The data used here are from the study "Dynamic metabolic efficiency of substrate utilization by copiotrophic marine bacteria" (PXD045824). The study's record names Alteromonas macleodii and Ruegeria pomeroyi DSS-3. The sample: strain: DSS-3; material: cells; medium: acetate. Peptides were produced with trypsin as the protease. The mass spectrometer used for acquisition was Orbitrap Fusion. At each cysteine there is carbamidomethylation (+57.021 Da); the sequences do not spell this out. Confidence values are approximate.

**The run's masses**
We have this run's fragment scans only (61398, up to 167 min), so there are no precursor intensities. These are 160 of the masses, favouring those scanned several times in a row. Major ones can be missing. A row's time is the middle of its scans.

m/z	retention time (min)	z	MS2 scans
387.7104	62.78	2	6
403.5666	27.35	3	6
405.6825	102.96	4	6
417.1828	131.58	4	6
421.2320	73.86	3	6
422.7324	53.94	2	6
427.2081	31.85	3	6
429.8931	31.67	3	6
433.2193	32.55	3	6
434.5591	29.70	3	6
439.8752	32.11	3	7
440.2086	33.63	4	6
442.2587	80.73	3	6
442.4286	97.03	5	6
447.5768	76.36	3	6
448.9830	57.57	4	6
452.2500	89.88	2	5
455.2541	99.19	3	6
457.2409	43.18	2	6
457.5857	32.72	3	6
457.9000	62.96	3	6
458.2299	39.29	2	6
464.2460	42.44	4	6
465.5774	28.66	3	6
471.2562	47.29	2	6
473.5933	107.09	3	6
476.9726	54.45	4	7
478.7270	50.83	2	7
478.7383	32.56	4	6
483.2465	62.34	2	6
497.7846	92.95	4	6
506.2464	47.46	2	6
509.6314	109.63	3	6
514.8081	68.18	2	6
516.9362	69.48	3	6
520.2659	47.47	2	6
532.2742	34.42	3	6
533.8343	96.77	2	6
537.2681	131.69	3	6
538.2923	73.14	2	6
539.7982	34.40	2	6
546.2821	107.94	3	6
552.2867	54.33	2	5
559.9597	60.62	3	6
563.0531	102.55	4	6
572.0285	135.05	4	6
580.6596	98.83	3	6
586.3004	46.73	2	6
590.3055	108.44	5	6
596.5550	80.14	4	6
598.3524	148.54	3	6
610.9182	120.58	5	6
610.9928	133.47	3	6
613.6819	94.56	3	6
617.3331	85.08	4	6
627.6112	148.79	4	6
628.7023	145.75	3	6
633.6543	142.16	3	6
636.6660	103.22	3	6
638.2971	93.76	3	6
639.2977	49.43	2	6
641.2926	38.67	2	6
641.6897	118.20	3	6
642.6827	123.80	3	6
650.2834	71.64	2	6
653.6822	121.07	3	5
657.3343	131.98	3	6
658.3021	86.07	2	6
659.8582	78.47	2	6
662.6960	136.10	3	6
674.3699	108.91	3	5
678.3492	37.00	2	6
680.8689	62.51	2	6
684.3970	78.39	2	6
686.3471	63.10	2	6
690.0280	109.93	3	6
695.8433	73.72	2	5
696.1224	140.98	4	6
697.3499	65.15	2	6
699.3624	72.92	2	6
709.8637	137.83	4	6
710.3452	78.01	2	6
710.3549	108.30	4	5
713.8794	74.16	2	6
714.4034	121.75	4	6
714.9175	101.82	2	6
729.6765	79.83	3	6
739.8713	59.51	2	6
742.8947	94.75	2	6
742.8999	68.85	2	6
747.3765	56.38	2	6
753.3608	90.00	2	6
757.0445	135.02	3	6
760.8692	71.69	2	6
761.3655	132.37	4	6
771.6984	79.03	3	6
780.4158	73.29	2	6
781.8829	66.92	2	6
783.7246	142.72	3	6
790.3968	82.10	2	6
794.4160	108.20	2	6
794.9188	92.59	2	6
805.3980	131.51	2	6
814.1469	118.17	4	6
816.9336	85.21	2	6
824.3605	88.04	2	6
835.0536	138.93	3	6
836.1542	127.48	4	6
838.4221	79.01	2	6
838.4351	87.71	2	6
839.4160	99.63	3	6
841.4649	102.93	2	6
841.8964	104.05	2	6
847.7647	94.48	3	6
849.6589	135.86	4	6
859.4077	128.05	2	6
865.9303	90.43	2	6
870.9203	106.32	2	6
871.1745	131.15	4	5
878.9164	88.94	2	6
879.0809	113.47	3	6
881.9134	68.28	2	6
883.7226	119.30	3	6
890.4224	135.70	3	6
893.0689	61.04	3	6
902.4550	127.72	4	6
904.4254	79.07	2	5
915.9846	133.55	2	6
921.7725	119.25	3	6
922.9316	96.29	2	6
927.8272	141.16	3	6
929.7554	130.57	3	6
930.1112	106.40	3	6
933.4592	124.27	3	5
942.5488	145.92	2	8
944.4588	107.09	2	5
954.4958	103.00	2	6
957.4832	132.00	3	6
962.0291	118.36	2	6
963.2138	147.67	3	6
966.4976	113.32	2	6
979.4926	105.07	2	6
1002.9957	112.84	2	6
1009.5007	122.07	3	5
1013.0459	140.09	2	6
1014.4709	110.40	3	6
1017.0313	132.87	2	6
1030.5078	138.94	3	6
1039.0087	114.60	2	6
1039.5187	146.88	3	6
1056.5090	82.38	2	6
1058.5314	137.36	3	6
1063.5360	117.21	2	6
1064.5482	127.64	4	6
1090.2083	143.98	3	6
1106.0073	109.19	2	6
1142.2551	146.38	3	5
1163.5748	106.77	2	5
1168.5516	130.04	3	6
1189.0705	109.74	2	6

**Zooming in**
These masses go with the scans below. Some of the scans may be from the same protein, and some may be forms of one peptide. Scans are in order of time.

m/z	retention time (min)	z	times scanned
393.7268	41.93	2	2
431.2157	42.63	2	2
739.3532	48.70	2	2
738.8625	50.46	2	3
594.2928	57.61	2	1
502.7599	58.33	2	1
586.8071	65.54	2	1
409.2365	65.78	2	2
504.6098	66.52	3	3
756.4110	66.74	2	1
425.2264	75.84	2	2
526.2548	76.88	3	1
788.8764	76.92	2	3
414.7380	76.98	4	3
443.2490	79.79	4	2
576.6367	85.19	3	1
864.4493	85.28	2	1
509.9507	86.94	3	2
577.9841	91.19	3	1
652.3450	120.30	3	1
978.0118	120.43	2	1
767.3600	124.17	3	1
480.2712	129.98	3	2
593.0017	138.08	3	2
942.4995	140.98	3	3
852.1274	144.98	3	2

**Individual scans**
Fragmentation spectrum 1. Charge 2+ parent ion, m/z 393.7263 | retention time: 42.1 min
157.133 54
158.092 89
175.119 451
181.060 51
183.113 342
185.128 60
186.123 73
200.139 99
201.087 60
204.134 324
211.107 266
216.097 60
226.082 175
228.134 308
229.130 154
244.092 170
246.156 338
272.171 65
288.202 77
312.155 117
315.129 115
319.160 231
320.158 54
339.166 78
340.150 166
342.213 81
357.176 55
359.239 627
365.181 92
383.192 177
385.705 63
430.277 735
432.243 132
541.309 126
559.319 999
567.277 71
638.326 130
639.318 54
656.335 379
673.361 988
Candidate: LNEALAR, 99%
Protein: Valine--tRNA ligase (valS, Q5LP30)
Peak labels: y5 = 559.319 | y6 = 673.361 | y4 = 430.277 | y3 = 359.239 | y1 = 175.119 | y6-NH3 = 656.335 | y2 = 246.156 | b2 = 228.134 | b2-NH3 = 211.107 | int NE-H2O = 226.082 | int NE = 244.092 | b3-NH3 = 340.150 | y2-NH3 = 229.130 | int NEA = 315.129 | a2 = 200.139 | y1-NH3 = 158.092 | y3-NH3 = 342.213 | b3-H2O = 339.166 | int NE-CO = 216.097 | int AL = 185.128 | int EA = 201.087 | b3 = 357.176 | int AL-CO = 157.133

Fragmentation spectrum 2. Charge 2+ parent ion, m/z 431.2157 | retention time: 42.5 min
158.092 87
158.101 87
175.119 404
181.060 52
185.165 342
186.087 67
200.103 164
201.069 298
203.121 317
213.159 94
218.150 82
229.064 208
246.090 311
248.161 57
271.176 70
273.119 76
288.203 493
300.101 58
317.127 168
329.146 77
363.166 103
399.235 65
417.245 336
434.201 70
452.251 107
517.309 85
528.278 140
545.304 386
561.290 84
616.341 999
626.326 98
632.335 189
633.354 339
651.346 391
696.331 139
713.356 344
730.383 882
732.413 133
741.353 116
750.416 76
Candidate: MNAQELR, 99%
Protein: Large ribosomal subunit protein uL29 (rpmC, Q5LW50)
Peak labels: y5 = 616.341 | y6 = 730.383 | y2 = 288.203 | y1 = 175.119 | y4 = 545.304 | y6-NH3 = 713.356 | y3 = 417.245 | b2 = 246.090 | b2-NH3 = 229.064 | b3 = 317.127 | int AQ = 200.103 | y4-NH3 = 528.278 | y1-NH3 = 158.092 | int AQE = 329.146 | y2-NH3 = 271.176 | int NA = 186.087 | y3-H2O = 399.235 | b3-NH3 = 300.101

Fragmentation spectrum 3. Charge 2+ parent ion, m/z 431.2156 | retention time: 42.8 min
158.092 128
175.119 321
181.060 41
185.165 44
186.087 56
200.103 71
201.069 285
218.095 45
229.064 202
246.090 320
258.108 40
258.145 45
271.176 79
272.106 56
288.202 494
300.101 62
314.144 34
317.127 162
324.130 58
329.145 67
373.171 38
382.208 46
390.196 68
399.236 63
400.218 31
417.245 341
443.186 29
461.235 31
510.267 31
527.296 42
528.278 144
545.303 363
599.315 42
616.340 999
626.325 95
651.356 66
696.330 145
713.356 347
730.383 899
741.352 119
The same precursor as scan 2 and at about the same time. Shared peaks include scan 2's b2, b3, y1, y2, y3, y4, y5 and y6.
Candidate: MNAQELR, 99%
Protein: Large ribosomal subunit protein uL29 (rpmC, Q5LW50)
Peak labels: y5 = 616.340 | y6 = 730.383 | y2 = 288.202 | y4 = 545.303 | y6-NH3 = 713.356 | y3 = 417.245 | y1 = 175.119 | b2 = 246.090 | b2-NH3 = 229.064 | b3 = 317.127 | y4-NH3 = 528.278 | y1-NH3 = 158.092 | y2-NH3 = 271.176 | int AQ = 200.103 | int AQE = 329.145 | y3-H2O = 399.236 | b3-NH3 = 300.101 | int NA = 186.087 | a2 = 218.095 | y4-H2O = 527.296 | y5-NH3 = 599.315 | int QE = 258.108 | int NAQ = 314.144 | y3-NH3 = 400.218 | int NAQE = 443.186

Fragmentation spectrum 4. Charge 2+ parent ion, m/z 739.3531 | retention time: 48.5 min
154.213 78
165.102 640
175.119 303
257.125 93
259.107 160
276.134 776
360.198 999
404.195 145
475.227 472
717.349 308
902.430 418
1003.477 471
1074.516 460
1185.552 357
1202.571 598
Candidate: FQQATGQLEN(+0.98)NAR, 95%
Protein: Large ribosomal subunit protein uL29 (rpmC, Q5LW50)
Peak labels: y3 = 360.198 | b2 = 276.134 | y11 = 1202.571 | b4 = 475.227 | b9 = 1003.477 | y10 = 1074.516 | y8 = 902.430 | y11-NH3 = 1185.552 | y6 = 717.349 | y1 = 175.119 | b2-NH3 = 259.107 | b3 = 404.195 | int QQ = 257.125

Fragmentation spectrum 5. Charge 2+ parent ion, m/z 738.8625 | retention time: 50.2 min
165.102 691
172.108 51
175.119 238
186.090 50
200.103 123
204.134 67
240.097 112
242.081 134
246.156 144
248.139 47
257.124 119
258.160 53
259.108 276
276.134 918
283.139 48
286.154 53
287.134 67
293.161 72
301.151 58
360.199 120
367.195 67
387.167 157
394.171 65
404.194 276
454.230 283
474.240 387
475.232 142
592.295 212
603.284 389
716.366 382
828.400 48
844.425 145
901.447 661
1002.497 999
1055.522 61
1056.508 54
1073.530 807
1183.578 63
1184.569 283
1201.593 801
Relative to scan 4, this peptide measures about 0.98 Da lighter. Shared peaks include that scan's b2, b3, b4, y1 and y3. Moved by the same mass: that scan's y6 to 716.366, y8 to 901.447, y10 to 1073.530, y11 to 1201.593.
Candidate: FQQATGQLENNAR, 99%
Protein: Large ribosomal subunit protein uL29 (rpmC, Q5LW50)
Peak labels: y9 = 1002.497 | b2 = 276.134 | y10 = 1073.530 | y11 = 1201.593 | y8 = 901.447 | y5 = 603.284 | y4 = 474.240 | y6 = 716.366 | y11-NH3 = 1184.569 | b2-NH3 = 259.108 | b3 = 404.194 | y1 = 175.119 | y11-H2O++ = 592.295 | b3-NH3 = 387.167 | y7 = 844.425 | y2 = 246.156 | b4 = 475.232 | int QA = 200.103 | y3 = 360.199 | int QQ = 257.124 | int TGQ = 287.134 | y11-H2O = 1183.578 | y10-H2O = 1055.522 | int QAT = 301.151 | y10-NH3 = 1056.508 | int QA-CO = 172.108 | int QAT-H2O = 283.139 | a2 = 248.139

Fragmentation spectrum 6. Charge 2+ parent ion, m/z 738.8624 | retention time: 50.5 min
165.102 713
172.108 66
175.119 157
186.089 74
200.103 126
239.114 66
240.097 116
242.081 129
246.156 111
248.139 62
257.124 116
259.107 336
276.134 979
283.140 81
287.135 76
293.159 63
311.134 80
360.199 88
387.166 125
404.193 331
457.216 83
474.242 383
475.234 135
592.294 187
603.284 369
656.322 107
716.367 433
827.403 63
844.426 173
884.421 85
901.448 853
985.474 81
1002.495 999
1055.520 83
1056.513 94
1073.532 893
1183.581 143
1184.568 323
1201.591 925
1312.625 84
The same precursor as scan 5 and at about the same time. Shared peaks include scan 5's y4, y5, y6, y7, y8, y9, y10 and y11.
Candidate: FQQATGQLENNAR, 99%
Protein: Large ribosomal subunit protein uL29 (rpmC, Q5LW50)
Peak labels: y9 = 1002.495 | b2 = 276.134 | y11 = 1201.591 | y10 = 1073.532 | y8 = 901.448 | y6 = 716.367 | y4 = 474.242 | y5 = 603.284 | b2-NH3 = 259.107 | b3 = 404.193 | y11-NH3 = 1184.568 | y11-H2O++ = 592.294 | y7 = 844.426 | y1 = 175.119 | y11-H2O = 1183.581 | b4 = 475.234 | int QA = 200.103 | b3-NH3 = 387.166 | int QQ = 257.124 | y2 = 246.156 | y12-H2O++ = 656.322 | y10-NH3 = 1056.513 | y3 = 360.199 | y8-NH3 = 884.421 | y12-NH3 = 1312.625 | y10-H2O = 1055.520 | b4-H2O = 457.216 | b9-H2O = 985.474 | int TGQ = 287.135 | int GQ = 186.089 | int QA-CO = 172.108 | y7-NH3 = 827.403 | a2 = 248.139

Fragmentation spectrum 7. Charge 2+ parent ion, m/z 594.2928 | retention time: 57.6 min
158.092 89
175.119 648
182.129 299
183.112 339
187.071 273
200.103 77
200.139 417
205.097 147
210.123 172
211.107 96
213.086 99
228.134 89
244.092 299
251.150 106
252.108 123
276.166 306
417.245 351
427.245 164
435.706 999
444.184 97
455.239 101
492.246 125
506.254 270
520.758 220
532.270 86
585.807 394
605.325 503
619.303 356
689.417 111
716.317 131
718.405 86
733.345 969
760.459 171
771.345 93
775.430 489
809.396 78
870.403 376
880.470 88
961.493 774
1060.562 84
Candidate: FGLHNSDIER, 99%
Protein: Uncharacterized protein (SPO1221, Q5LU37)
Peak labels: y7++ = 435.706 | y6 = 733.345 | y1 = 175.119 | y7 = 870.403 | y5 = 619.303 | y3 = 417.245 | y9++ = 520.758 | a4 = 427.245 | b2 = 205.097 | y6-NH3 = 716.317 | y8++ = 492.246 | int HN = 252.108 | int LH = 251.150 | b4 = 455.239 | b7 = 771.345 | y1-NH3 = 158.092 | y4 = 532.270
Apparently also in the isolation window: QVGEGIVTETR, charge 2, m/z 594.81; its peaks: b2 = 228.134 | y2 = 276.166 | y4 = 506.254 | y5 = 605.325 | y6 = 718.405 | y7 = 775.430 | y9 = 961.493 | y10 = 1060.562

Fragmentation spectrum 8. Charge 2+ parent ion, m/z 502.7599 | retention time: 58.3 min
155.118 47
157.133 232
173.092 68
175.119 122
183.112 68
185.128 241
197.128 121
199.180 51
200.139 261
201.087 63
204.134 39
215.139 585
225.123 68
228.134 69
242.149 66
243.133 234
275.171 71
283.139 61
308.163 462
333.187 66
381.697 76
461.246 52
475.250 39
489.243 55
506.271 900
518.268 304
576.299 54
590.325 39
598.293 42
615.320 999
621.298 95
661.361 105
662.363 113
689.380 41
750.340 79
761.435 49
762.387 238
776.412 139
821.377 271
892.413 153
Candidate: EIFPGQTGR, 99%
Protein: Uncharacterized protein (SPO1221, Q5LU37)
Peak labels: y6 = 615.320 | a2 = 215.139 | y6++ = 308.163 | y5 = 518.268 | y7 = 762.387 | b2 = 243.133 | y1 = 175.119 | y7++ = 381.697 | b2-H2O = 225.123 | y3 = 333.187 | int PGQ = 283.139 | y4 = 461.246 | y6-NH3 = 598.293
Apparently also in the isolation window: NLSLTAEAGK, charge 2, m/z 502.27; its peaks: y2 = 204.134 | b2 = 228.134 | y3 = 275.171 | y5 = 475.250 | y6 = 576.299 | y7 = 689.380 | y8 = 776.412

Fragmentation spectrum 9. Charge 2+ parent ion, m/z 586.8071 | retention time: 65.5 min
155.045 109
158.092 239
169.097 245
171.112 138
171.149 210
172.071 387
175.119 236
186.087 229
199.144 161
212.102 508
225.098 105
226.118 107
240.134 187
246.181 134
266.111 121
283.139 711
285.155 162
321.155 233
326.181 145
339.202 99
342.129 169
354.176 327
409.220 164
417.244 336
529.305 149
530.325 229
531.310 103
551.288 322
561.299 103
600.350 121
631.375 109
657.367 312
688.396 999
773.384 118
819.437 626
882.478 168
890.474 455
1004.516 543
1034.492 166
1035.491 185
Candidate: APNAMGTLGNVK, 99%
Protein: Uncharacterized protein (SPO1221, Q5LU37)
Peak labels: y7 = 688.396 | b3 = 283.139 | y8 = 819.437 | y10 = 1004.516 | int PN = 212.102 | y9 = 890.474 | int GN = 172.071 | y4 = 417.244 | b4 = 354.176 | y11++ = 551.288 | b2 = 169.097 | int NA-CO = 158.092 | int NA = 186.087 | y5 = 530.325 | int LGN = 285.155 | a4 = 326.181 | int LG = 171.112 | y2 = 246.181 | b3-NH3 = 266.111 | y6 = 631.375

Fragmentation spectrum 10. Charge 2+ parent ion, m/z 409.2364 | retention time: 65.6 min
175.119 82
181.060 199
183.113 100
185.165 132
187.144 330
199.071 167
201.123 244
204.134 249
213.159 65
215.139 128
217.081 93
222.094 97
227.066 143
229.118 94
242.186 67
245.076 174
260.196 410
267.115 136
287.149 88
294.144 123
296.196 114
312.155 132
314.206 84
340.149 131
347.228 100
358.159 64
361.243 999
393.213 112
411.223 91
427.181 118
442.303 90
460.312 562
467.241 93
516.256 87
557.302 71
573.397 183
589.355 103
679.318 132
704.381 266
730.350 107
Candidate: EDLVTLK, 60%
Protein: Large ribosomal subunit protein uL29 (rpmC, Q5LW50), if the peptide is right
Peak labels: y3 = 361.243 | y4 = 460.312 | y2 = 260.196 | int TL-CO = 187.144 | int VT = 201.123 | y5 = 573.397 | b2 = 245.076 | b2-H2O = 227.066 | int LV-CO = 185.165 | b3-H2O = 340.149 | int TL = 215.139 | int LVT-H2O = 296.196 | int VT-H2O = 183.113 | int DL = 229.118 | a2 = 217.081 | y4-H2O = 442.303 | int LVT = 314.206 | y2-H2O = 242.186 | int LV = 213.159 | b3 = 358.159

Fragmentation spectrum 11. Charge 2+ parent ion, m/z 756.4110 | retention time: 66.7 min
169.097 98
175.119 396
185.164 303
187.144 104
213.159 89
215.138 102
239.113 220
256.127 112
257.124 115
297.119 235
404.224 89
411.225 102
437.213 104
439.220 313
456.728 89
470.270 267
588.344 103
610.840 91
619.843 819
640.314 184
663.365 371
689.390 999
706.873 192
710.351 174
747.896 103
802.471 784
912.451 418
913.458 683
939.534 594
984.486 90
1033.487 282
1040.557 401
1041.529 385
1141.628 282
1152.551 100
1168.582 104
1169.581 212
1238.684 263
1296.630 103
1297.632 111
Candidate: VSSPTTHITALTGAR, 99%
Protein: Uncharacterized protein (SPO1221, Q5LU37)
Peak labels: y7 = 689.390 | y12++ = 619.843 | y8 = 802.471 | y9 = 939.534 | y1 = 175.119 | y13++ = 663.365 | y11 = 1141.628 | y9++ = 470.270 | y12 = 1238.684 | int TH = 239.113 | y14++ = 706.873 | b7 = 710.351 | b3-H2O = 256.127 | int IT-CO = 187.144 | int PTTH = 437.213 | y6 = 588.344 | p-NH3++ = 747.896 | int IT = 215.138 | b2-H2O = 169.097 | y12-H2O++ = 610.840 | y4 = 404.224

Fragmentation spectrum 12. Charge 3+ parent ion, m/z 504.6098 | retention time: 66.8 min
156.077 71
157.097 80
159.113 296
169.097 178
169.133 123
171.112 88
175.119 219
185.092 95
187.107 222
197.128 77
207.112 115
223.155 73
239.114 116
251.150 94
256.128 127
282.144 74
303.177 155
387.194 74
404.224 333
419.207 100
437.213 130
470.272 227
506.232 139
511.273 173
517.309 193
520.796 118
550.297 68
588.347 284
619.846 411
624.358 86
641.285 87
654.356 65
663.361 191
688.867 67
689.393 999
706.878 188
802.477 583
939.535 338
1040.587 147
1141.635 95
Same neutral mass as scan 11, in a different charge state and at about the same time. Recurring here: that scan's y7, y8, y9, y9++, y11, y12++, y13++ and y14++.
Candidate: VSSPTTHITALTGAR, 99%
Protein: Uncharacterized protein (SPO1221, Q5LU37)
Peak labels: y7 = 689.393 | y8 = 802.477 | y12++ = 619.846 | y9 = 939.535 | y4 = 404.224 | a2 = 159.113 | y6 = 588.347 | y9++ = 470.272 | b2 = 187.107 | y1 = 175.119 | y5 = 517.309 | y13++ = 663.361 | y14++ = 706.878 | b2-H2O = 169.097 | y3 = 303.177 | y10 = 1040.587 | int PTTH = 437.213 | b3-H2O = 256.128 | y10++ = 520.796 | int TH = 239.114 | int SP = 185.092 | y11 = 1141.635 | int HI = 251.150 | int SP-CO = 157.097 | y4-NH3 = 387.194 | int HI-CO = 223.155 | int PTTHI = 550.297 | y13-H2O++ = 654.356

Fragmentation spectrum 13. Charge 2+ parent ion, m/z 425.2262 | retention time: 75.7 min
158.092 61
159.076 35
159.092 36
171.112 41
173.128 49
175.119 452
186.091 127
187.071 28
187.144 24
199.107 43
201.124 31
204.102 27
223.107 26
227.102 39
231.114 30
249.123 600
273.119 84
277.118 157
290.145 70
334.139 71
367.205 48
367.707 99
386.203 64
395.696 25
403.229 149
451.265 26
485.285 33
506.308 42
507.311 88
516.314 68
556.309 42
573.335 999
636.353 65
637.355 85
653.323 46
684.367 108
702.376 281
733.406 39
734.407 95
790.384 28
Candidate: FEGLLDR, 99%
Protein: Uncharacterized protein (SPO1221, Q5LU37)
Peak labels: y5 = 573.335 | a2 = 249.123 | y1 = 175.119 | y6 = 702.376 | b2 = 277.118 | y3 = 403.229 | y6-H2O = 684.367 | y2-NH3 = 273.119 | b3 = 334.139 | y2 = 290.145 | y4 = 516.314 | y3-NH3 = 386.203 | y1-NH3 = 158.092 | y5-NH3 = 556.309 | int GL = 171.112 | int EG-CO = 159.076 | int EG = 187.071

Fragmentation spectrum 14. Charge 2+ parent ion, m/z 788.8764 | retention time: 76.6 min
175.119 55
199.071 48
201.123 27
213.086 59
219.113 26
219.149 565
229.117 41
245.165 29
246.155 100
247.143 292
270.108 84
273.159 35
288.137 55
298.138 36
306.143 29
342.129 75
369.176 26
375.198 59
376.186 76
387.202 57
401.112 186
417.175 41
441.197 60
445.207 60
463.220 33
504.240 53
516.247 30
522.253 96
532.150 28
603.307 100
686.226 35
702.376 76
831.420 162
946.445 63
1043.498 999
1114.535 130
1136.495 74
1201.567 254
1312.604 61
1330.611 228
Candidate: FVESAPDEVVEEAR, 99%
Protein: Valine--tRNA ligase (valS, Q5LP30)
Peak labels: y9 = 1043.498 | a2 = 219.149 | b2 = 247.143 | y11 = 1201.567 | y12 = 1330.611 | y7 = 831.420 | y10 = 1114.535 | y2 = 246.155 | y5 = 603.307 | y9++ = 522.253 | y6 = 702.376 | b3 = 376.186 | int PDE = 342.129 | y8 = 946.445 | y12-H2O = 1312.604 | int PDEV = 441.197 | b4-H2O = 445.207 | y3 = 375.198 | int PD = 213.086 | y1 = 175.119 | y4 = 504.240 | int VE = 229.117 | b4 = 463.220 | b5-H2O = 516.247 | int VE-CO = 201.123

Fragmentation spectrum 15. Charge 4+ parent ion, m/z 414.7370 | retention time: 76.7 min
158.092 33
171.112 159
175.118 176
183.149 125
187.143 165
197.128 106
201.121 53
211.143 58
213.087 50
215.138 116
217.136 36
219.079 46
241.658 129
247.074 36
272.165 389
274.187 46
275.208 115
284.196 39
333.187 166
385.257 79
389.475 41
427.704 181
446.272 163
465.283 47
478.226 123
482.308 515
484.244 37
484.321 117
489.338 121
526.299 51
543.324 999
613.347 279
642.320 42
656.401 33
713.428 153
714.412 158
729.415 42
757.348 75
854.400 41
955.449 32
Candidate: TPDQLREDLVTLKK, 90%
Protein: Large ribosomal subunit protein uL29 (rpmC, Q5LW50)
Peak labels: a2 = 171.112 | b8++ = 478.226 | y4 = 489.338 | y2 = 275.208 | y12++ = 729.415 | y13++++ = 389.475 | b8 = 955.449
Apparently also in the isolation window: LGLPLSAR, charge 2, m/z 413.76; its peaks: y1 = 175.118 | b3 = 284.196 | y3 = 333.187 | y4 = 446.272 | y5 = 543.324 | y7 = 713.428

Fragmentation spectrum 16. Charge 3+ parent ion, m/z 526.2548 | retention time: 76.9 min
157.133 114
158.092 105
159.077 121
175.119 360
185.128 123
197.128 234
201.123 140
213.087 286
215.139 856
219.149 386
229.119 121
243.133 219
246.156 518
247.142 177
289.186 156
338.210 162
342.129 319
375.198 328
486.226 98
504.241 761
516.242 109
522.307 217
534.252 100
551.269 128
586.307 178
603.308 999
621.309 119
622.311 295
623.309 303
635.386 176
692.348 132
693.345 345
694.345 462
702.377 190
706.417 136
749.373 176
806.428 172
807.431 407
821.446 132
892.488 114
Same neutral mass as scan 14, in a different charge state and at about the same time. The peaks in common include that scan's b2, y1, y2, y3, y4, y5 and y6.
Candidate: FVESAPDEVVEEAR, 99%
Protein: Valine--tRNA ligase (valS, Q5LP30)
Peak labels: y5 = 603.308 | y4 = 504.241 | y2 = 246.156 | a2 = 219.149 | y1 = 175.119 | y3 = 375.198 | int PDE = 342.129 | y6 = 702.377 | b2 = 247.142 | b5-H2O = 516.242 | y1-NH3 = 158.092 | b5 = 534.252 | y4-H2O = 486.226

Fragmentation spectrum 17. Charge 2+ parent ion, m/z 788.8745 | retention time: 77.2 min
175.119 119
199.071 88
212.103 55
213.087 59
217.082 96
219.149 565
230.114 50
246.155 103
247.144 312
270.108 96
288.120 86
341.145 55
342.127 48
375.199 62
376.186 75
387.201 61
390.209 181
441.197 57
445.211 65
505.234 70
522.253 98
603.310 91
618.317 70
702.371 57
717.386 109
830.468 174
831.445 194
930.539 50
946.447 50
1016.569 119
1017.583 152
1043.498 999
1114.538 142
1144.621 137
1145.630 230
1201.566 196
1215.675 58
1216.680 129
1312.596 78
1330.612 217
The same precursor as scan 14. The peaks in common include scan 14's y5, y6, y8, y9, y9++, y10, y11 and y12.
Candidate: FVESAPDEVVEEAR, 99%
Protein: Valine--tRNA ligase (valS, Q5LP30)
Peak labels: y9 = 1043.498 | a2 = 219.149 | b2 = 247.144 | y12 = 1330.612 | y11 = 1201.566 | y10 = 1114.538 | y1 = 175.119 | y2 = 246.155 | y9++ = 522.253 | int ES = 217.082 | int ESA-H2O = 270.108 | y5 = 603.310 | int ES-H2O = 199.071 | int ESA = 288.120 | y12-H2O = 1312.596 | b3 = 376.186 | b4-H2O = 445.211 | y3 = 375.199 | int PD = 213.087 | y6 = 702.371 | int PDEV = 441.197 | y8 = 946.447 | int PDE = 342.127
Apparently also in the isolation window: AASEAGASVIVIDSAGR, charge 2, m/z 787.41; its peaks: b3 = 230.114 | y4 = 390.209 | y5 = 505.234 | y6 = 618.317 | y7 = 717.386 | y8 = 830.468 | y10 = 1016.569 | y13 = 1215.675

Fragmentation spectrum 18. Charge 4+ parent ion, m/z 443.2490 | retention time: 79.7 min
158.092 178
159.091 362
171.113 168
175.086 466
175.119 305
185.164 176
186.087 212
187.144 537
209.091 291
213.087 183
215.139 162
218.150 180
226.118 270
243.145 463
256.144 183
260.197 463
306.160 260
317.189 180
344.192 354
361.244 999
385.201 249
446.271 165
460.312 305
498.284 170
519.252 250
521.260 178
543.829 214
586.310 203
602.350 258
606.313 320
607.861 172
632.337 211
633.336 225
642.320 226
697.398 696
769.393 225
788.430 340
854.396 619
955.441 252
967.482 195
Candidate: NKTPDQLREDLVTLK, 99%
Protein: Large ribosomal subunit protein uL29 (rpmC, Q5LW50)
Peak labels: y3 = 361.244 | b2 = 243.145 | y2 = 260.197 | b3 = 344.192 | y4 = 460.312 | b2-NH3 = 226.118 | y9++ = 543.829 | y10++ = 607.861

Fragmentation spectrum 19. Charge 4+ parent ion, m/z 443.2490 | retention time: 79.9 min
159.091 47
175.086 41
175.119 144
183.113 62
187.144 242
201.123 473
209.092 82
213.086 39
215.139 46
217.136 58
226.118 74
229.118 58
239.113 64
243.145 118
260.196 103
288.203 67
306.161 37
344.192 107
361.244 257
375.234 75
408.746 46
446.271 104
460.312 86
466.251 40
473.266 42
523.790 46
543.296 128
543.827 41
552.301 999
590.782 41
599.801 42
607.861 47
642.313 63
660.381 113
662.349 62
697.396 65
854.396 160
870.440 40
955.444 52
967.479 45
The same precursor as scan 18 and at about the same time. The peaks in common include scan 18's b2, b3, y2, y3, y4, y9++ and y10++.
Candidate: NKTPDQLREDLVTLK, 99%
Protein: Large ribosomal subunit protein uL29 (rpmC, Q5LW50)
Peak labels: y3 = 361.244 | b2 = 243.145 | b3 = 344.192 | y2 = 260.196 | y4 = 460.312 | b2-NH3 = 226.118 | y10++ = 607.861 | y9++ = 543.827 | b10-NH3++ = 590.782

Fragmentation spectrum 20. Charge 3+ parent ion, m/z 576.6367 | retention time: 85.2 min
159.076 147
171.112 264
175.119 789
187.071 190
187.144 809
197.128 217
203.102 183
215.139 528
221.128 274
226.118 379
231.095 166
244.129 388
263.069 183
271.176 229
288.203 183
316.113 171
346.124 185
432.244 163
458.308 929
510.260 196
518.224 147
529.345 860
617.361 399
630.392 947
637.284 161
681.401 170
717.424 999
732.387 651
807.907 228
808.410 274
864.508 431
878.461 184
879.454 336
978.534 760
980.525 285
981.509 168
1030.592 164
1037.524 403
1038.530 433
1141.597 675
Candidate: ITEDKYNFSTAGIIR, 99%
Protein: Uncharacterized protein (SPO1221, Q5LU37)
Peak labels: y7 = 717.424 | y6 = 630.392 | y4 = 458.308 | y5 = 529.345 | a2 = 187.144 | y1 = 175.119 | y9 = 978.534 | y10 = 1141.597 | b2 = 215.139 | int DK = 244.129 | y14++ 13C = 808.410 | y2-NH3 = 271.176 | y14++ = 807.907 | b2-H2O = 197.128 | int TED = 346.124 | y2 = 288.203 | int TE-CO = 203.102 | int TE = 231.095
Apparently also in the isolation window: IGTFDTELVR, charge 2, m/z 575.81; its peaks: b2 = 171.112 | y5 = 617.361 | y6 = 732.387 | y7 = 879.454 | y9 = 1037.524

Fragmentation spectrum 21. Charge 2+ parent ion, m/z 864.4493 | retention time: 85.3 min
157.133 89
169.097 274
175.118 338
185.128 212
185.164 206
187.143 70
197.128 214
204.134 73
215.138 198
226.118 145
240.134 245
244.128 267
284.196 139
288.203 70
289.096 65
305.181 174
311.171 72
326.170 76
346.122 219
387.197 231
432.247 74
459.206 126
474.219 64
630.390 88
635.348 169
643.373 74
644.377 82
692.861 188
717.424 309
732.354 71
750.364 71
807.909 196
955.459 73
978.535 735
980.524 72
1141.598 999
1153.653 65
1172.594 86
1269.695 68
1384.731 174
The same neutral mass as scan 20, in a different charge state and at about the same time. Recurring here: scan 20's b2, y1, y2, y6, y7, y9, y10 and y14++.
Candidate: ITEDKYNFSTAGIIR, 99%
Protein: Uncharacterized protein (SPO1221, Q5LU37)
Peak labels: y10 = 1141.598 | y9 = 978.535 | y1 = 175.118 | y7 = 717.424 | int DK = 244.128 | int TED = 346.122 | b2-H2O = 197.128 | b2 = 215.138 | y14++ = 807.909 | y12++ = 692.861 | y12 = 1384.731 | y11++ = 635.348 | int GII = 284.196 | b4 = 459.206 | y6 = 630.390 | b3-H2O = 326.170 | b6 = 750.364 | b6-H2O = 732.354 | y2 = 288.203 | a2 = 187.143 | y11 = 1269.695 | int TEDK = 474.219

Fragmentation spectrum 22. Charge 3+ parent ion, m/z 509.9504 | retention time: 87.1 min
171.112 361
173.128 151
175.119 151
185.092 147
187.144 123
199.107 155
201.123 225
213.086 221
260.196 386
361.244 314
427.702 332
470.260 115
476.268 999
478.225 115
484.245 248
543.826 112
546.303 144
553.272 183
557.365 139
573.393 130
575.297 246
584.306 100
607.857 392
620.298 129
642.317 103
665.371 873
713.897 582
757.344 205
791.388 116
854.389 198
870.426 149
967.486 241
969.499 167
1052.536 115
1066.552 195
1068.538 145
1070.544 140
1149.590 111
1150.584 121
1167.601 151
Against scan 15, the neutral mass is about 128.09 Da lighter. Recurring here: scan 15's b8++. Moved by the same mass, divided by the ion's charge: that scan's y4 to 361.244 (y3 here), y12++ to 665.371 (y11++ here).
Candidate: TPDQLREDLVTLK, 99%
Protein: Large ribosomal subunit protein uL29 (rpmC, Q5LW50)
Peak labels: y12+++ = 476.268 | y11++ = 665.371 | y12++ = 713.897 | y10++ = 607.857 | y2 = 260.196 | a2 = 171.112 | y3 = 361.244 | b10-H2O++ = 575.297 | int VT = 201.123 | int PD = 213.086 | b2 = 199.107 | b10 = 1167.601 | int VT-CO = 173.128 | int PD-CO = 185.092 | b9 = 1068.538 | y5 = 573.393 | b10-NH3 = 1150.584 | b8++ = 478.225 | y9++ = 543.826 | b10-H2O = 1149.590 | b10++ = 584.306

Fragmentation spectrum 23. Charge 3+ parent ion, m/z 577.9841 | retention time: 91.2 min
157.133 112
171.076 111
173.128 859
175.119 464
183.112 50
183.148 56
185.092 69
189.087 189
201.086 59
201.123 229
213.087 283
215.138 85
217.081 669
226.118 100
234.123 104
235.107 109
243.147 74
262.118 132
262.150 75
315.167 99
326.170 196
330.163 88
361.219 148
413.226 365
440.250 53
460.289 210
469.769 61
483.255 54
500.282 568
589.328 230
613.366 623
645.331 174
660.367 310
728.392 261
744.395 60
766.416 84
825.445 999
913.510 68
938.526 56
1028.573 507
Candidate: SINFNKPASIAEVVSR, 99%
Protein: Uncharacterized protein (SPO1221, Q5LU37)
Peak labels: a2 = 173.128 | y10 = 1028.573 | y1 = 175.119 | y6 = 660.367 | y5 = 589.328 | b2 = 201.123 | y4 = 460.289 | y3 = 361.219 | b3 = 315.167 | y14++ = 766.416 | y2 = 262.150 | y9-H2O = 913.510 | int PASIA = 440.250 | b2-H2O = 183.112

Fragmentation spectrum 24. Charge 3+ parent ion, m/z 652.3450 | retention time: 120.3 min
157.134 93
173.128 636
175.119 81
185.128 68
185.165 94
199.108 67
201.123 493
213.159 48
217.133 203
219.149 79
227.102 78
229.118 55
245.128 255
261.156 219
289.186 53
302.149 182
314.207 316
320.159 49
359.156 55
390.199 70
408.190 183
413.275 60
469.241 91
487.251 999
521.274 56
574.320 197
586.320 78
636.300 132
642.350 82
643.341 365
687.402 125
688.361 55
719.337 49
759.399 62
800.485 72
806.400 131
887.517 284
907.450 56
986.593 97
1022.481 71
Candidate: TVIVPFYLDTYGVPEGGK, 99%
Protein: Uncharacterized protein (SPO1221, Q5LU37)
Peak labels: y5 = 487.251 | a2 = 173.128 | b2 = 201.123 | y7 = 643.341 | b3 = 314.207 | int PF = 245.128 | y3 = 261.156 | int PF-CO = 217.133 | int PFY = 408.190 | int PFYLD = 636.300 | y8 = 806.400 | int VI-CO = 185.165 | y5-H2O = 469.241 | int PE = 227.102 | y6 = 586.320 | y10 = 1022.481 | y4 = 390.199 | int PE-CO = 199.108 | b4 = 413.275 | y9 = 907.450 | int PFYL = 521.274 | int LD = 229.118 | int YGV = 320.159 | int VI = 213.159

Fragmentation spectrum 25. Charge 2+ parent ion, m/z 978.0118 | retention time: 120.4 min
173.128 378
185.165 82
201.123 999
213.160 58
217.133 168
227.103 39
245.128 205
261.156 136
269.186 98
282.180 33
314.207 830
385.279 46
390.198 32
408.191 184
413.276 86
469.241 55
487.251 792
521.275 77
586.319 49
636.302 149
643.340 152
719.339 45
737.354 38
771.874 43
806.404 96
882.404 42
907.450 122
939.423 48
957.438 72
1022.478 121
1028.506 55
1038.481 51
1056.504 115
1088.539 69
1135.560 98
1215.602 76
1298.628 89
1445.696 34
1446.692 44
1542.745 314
Same neutral mass as scan 24, at another charge and at about the same time. Shared peaks include scan 24's y3, y4, y5, y6, y7, y8, y9 and y10.
Candidate: TVIVPFYLDTYGVPEGGK, 99%
Protein: Uncharacterized protein (SPO1221, Q5LU37)
Peak labels: b2 = 201.123 | b3 = 314.207 | y5 = 487.251 | a2 = 173.128 | y14 = 1542.745 | int PF = 245.128 | int PFY = 408.191 | int PF-CO = 217.133 | y7 = 643.340 | int PFYLD = 636.302 | y3 = 261.156 | y9 = 907.450 | y10 = 1022.478 | y11 = 1135.560 | y8 = 806.404 | y12 = 1298.628 | b4 = 413.276 | int VI-CO = 185.165 | int PFYL = 521.275 | int VI = 213.160 | y5-H2O = 469.241 | y6 = 586.319 | a4 = 385.279 | y13 13C = 1446.692 | y14++ = 771.874 | int PE = 227.103 | int PFYLDT = 737.354 | y13 = 1445.696 | y4 = 390.198

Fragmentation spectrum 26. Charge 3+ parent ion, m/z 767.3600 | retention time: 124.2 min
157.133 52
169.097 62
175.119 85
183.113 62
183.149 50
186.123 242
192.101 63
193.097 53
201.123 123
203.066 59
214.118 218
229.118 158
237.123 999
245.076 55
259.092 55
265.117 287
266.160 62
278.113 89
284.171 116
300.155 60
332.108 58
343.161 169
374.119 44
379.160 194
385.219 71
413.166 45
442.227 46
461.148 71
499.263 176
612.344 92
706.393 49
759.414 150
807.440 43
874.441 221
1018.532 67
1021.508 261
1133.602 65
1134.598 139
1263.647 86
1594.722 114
Candidate: TYNVEVSDEELFDFINTHK, 99%
Protein: Uncharacterized protein (SPO1221, Q5LU37)
Peak labels: a2 = 237.123 | b2 = 265.117 | y8 = 1021.508 | int NV-CO = 186.123 | y7 = 874.441 | int NV = 214.118 | b3 = 379.160 | y4 = 499.263 | int NVE = 343.161 | int VE = 229.118 | y6 = 759.414 | y9 = 1134.598 | int VE-CO = 201.123 | y2 = 284.171 | y13 = 1594.722 | y5 = 612.344 | int YN = 278.113 | y10 = 1263.647 | int SDEE = 461.148 | y3 = 385.219 | y2-H2O = 266.160 | int SD = 203.066 | int SDE = 332.108 | int DE = 245.076 | int EE = 259.092 | int NVEV = 442.227 | int DEE = 374.119

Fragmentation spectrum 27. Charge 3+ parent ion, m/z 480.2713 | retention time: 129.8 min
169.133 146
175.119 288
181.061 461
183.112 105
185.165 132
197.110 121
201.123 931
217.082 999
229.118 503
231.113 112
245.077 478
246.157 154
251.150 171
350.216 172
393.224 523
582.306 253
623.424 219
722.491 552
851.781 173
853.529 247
Candidate: DEIDLMVLHILK, 90%
Protein: Uncharacterized protein (SPO1221, Q5LU37)
Peak labels: a2 = 217.082 | y6 = 722.491 | b2 = 245.077 | y7 = 853.529 | y5 = 623.424 | int VLH = 350.216

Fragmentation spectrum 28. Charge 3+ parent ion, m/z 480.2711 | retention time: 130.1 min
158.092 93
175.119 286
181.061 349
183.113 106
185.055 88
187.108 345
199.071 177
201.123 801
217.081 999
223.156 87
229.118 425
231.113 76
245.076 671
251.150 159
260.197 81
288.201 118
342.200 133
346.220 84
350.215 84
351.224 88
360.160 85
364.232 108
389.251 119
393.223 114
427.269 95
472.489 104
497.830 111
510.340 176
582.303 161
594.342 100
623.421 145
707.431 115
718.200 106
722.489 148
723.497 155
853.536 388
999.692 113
The same precursor as scan 27 and at about the same time. Recurring here: that scan's b2, y5, y6 and y7.
Candidate: DEIDLMVLHILK, 99%
Protein: Uncharacterized protein (SPO1221, Q5LU37)
Peak labels: a2 = 217.081 | b2 = 245.076 | y7 = 853.536 | y4 = 510.340 | y6 = 722.489 | y5 = 623.421 | int IDL = 342.200 | int LHI = 364.232 | y7++ = 427.269 | int DLM = 360.160 | int VLH = 350.215 | y2 = 260.197

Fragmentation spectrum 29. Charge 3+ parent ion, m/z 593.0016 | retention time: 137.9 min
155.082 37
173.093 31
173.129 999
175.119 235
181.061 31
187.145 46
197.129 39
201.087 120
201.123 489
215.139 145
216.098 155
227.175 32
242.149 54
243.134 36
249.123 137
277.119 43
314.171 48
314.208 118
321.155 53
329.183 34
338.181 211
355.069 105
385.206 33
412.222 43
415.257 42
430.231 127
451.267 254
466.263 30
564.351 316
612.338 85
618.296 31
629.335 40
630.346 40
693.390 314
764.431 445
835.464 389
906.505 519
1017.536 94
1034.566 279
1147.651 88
Candidate: SILTSQIQAAAELIYR, 99%
Protein: Uncharacterized protein (SPO1221, Q5LU37)
Peak labels: a2 = 173.129 | y8 = 906.505 | b2 = 201.123 | y6 = 764.431 | y7 = 835.464 | y4 = 564.351 | y5 = 693.390 | y9 = 1034.566 | y3 = 451.267 | y1 = 175.119 | y2 = 338.181 | int SQ = 216.098 | int LT = 215.139 | int LTSQ = 430.231 | int AE = 201.087 | b3 = 314.208 | y9-NH3 = 1017.536 | y10 = 1147.651 | b6-H2O = 612.338 | int QI = 242.149 | y2-NH3 = 321.155 | int AEL = 314.171 | int LT-CO = 187.145 | b4 = 415.257 | b6 = 630.346 | int LT-H2O = 197.129 | int EL = 243.134 | int SQI = 329.183 | int AAEL = 385.206 | int IL = 227.175 | int AE-CO = 173.093

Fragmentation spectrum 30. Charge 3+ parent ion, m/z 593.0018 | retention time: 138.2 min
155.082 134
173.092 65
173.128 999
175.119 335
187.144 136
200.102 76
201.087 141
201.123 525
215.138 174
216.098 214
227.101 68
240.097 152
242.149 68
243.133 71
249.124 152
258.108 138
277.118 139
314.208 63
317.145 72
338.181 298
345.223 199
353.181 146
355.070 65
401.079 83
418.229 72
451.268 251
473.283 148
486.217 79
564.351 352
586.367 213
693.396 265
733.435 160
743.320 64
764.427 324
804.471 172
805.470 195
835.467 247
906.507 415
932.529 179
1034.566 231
The same precursor as scan 29 and at about the same time. The peaks in common include scan 29's y2, y3, y4, y5, y6, y7, y8 and y9.
Candidate: SILTSQIQAAAELIYR, 99%
Protein: Uncharacterized protein (SPO1221, Q5LU37)
Peak labels: a2 = 173.128 | b2 = 201.123 | y8 = 906.507 | y4 = 564.351 | y1 = 175.119 | y6 = 764.427 | y2 = 338.181 | y5 = 693.396 | y3 = 451.268 | y7 = 835.467 | y9 = 1034.566 | int SQ = 216.098 | int LT = 215.138 | int AE = 201.087 | int LT-CO = 187.144 | int QA = 200.102 | int TSQ = 317.145 | int EL = 243.133 | int QI = 242.149 | int AE-CO = 173.092 | b3 = 314.208
Apparently also in the isolation window: EQIEQDVQAFLQGLR, charge 3, m/z 591.98; its peaks: b2 = 258.108 | y3 = 345.223 | y4 = 473.283 | y5 = 586.367 | y6 = 733.435 | b6 = 743.320 | y7 = 804.471 | y8 = 932.529

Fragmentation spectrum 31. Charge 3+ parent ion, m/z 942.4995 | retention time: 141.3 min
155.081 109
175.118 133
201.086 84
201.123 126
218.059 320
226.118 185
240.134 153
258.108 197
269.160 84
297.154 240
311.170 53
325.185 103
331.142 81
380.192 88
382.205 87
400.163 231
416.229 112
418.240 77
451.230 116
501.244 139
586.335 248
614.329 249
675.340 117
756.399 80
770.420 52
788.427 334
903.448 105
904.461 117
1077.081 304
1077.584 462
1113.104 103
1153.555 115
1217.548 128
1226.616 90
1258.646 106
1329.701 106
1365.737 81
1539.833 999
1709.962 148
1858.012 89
Candidate: GCISIAAPGAAFGLPLAEIIDIGAEKDR, 90%
Protein: Valine--tRNA ligase (valS, Q5LP30)
Peak labels: y14 = 1539.833 | y21++ 13C = 1077.584 | y7 = 788.427 | b2 = 218.059 | y21++ = 1077.081 | int AAPG = 297.154 | b4-H2O = 400.163 | int GAE = 258.108 | int APG = 226.118 | int AAP = 240.134 | int PGAAFG = 501.244 | y1 = 175.118 | int IS = 201.123 | y6 = 675.340 | int PG = 155.081 | y12 = 1329.701 | y8 = 903.448 | int AE = 201.086 | b3 = 331.142 | y3 = 418.240 | y14++ = 770.420

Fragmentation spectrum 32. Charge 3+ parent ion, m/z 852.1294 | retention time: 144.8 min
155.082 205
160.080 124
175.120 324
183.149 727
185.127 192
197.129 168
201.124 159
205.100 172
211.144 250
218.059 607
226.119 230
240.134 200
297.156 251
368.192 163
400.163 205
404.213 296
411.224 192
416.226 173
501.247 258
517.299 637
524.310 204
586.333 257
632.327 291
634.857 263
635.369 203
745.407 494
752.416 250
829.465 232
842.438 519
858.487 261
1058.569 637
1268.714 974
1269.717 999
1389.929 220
Against scan 31, the neutral mass is about 271.11 Da lighter. Recurring here: that scan's b2. Shifted by that mass, divided by the ion's charge: scan 31's y8 to 632.327 (y6 here), y12 to 1058.569 (y10 here), y14 to 1268.714 (y12 here), y14++ to 634.857 (y12++ here).
Candidate: GCISIAAPGAAFGLPLAEIIDIGAEK, 90%
Protein: Valine--tRNA ligase (valS, Q5LP30)
Peak labels: y12 13C = 1269.717 | y12 = 1268.714 | int LP-CO = 183.149 | y5 = 517.299 | y10 = 1058.569 | b2 = 218.059 | y7 = 745.407 | y4 = 404.213 | y6 = 632.327 | y12++ = 634.857 | y8 = 858.487 | int PGAAFG = 501.247 | y11++ = 586.333 | int AAPG = 297.156 | int LP = 211.144 | int APG = 226.119 | int PG = 155.082 | b4-H2O = 400.163 | int PLAEI = 524.310 | int AAP = 240.134 | int IA = 185.127 | int PLAE = 411.224 | int IS = 201.124

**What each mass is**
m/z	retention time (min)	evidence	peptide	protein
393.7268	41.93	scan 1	LNEALAR	valS
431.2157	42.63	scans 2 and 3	MNAQELR	rpmC
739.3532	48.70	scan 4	FQQATGQLEN(+0.98)NAR	rpmC
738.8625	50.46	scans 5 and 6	FQQATGQLENNAR	rpmC
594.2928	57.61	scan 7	FGLHNSDIER	Uncharacterized protein (Q5LU37)
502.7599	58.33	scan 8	EIFPGQTGR	Uncharacterized protein (Q5LU37)
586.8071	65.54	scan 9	APNAMGTLGNVK	Uncharacterized protein (Q5LU37)
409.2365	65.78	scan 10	EDLVTLK (uncertain)	rpmC, if the peptide is right
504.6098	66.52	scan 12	VSSPTTHITALTGAR	Uncharacterized protein (Q5LU37)
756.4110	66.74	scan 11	VSSPTTHITALTGAR	Uncharacterized protein (Q5LU37)
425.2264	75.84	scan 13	FEGLLDR	Uncharacterized protein (Q5LU37)
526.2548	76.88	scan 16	FVESAPDEVVEEAR	valS
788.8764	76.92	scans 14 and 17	FVESAPDEVVEEAR	valS
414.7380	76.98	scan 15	TPDQLREDLVTLKK	rpmC
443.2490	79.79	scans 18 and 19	NKTPDQLREDLVTLK	rpmC
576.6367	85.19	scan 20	ITEDKYNFSTAGIIR	Uncharacterized protein (Q5LU37)
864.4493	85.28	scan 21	ITEDKYNFSTAGIIR	Uncharacterized protein (Q5LU37)
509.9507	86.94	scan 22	TPDQLREDLVTLK	rpmC
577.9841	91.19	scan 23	SINFNKPASIAEVVSR	Uncharacterized protein (Q5LU37)
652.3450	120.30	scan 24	TVIVPFYLDTYGVPEGGK	Uncharacterized protein (Q5LU37)
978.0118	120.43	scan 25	TVIVPFYLDTYGVPEGGK	Uncharacterized protein (Q5LU37)
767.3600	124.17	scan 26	TYNVEVSDEELFDFINTHK	Uncharacterized protein (Q5LU37)
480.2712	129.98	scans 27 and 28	DEIDLMVLHILK	Uncharacterized protein (Q5LU37)
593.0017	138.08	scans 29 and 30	SILTSQIQAAAELIYR	Uncharacterized protein (Q5LU37)
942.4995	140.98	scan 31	GCISIAAPGAAFGLPLAEIIDIGAEKDR	valS
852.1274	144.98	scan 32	GCISIAAPGAAFGLPLAEIIDIGAEK	valS

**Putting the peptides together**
- Scans 1, 14, 16, 17, 31 and 32: 4 peptides of Valine--tRNA ligase (valS, Q5LP30). These scans cover residues 932-959, 983-996 and 1009-1015 of its 1020 residues.
- Scans 2, 3, 4, 5, 6, 15, 18, 19 and 22: 5 peptides of Large ribosomal subunit protein uL29 (rpmC, Q5LW50). These scans cover residues 1-23 and 30-42 of its 66 residues. Scan 10 may belong here too.
- Scans 7, 8, 9, 11, 12, 13, 20, 21, 23, 24, 25, 26, 27, 28, 29 and 30: 11 peptides of Uncharacterized protein (SPO1221, Q5LU37). These scans cover residues 27-33, 73-87, 112-120, 124-141, 149-183, 220-229, 299-314, 328-339, 403-417 and 445-456 of its 660 residues.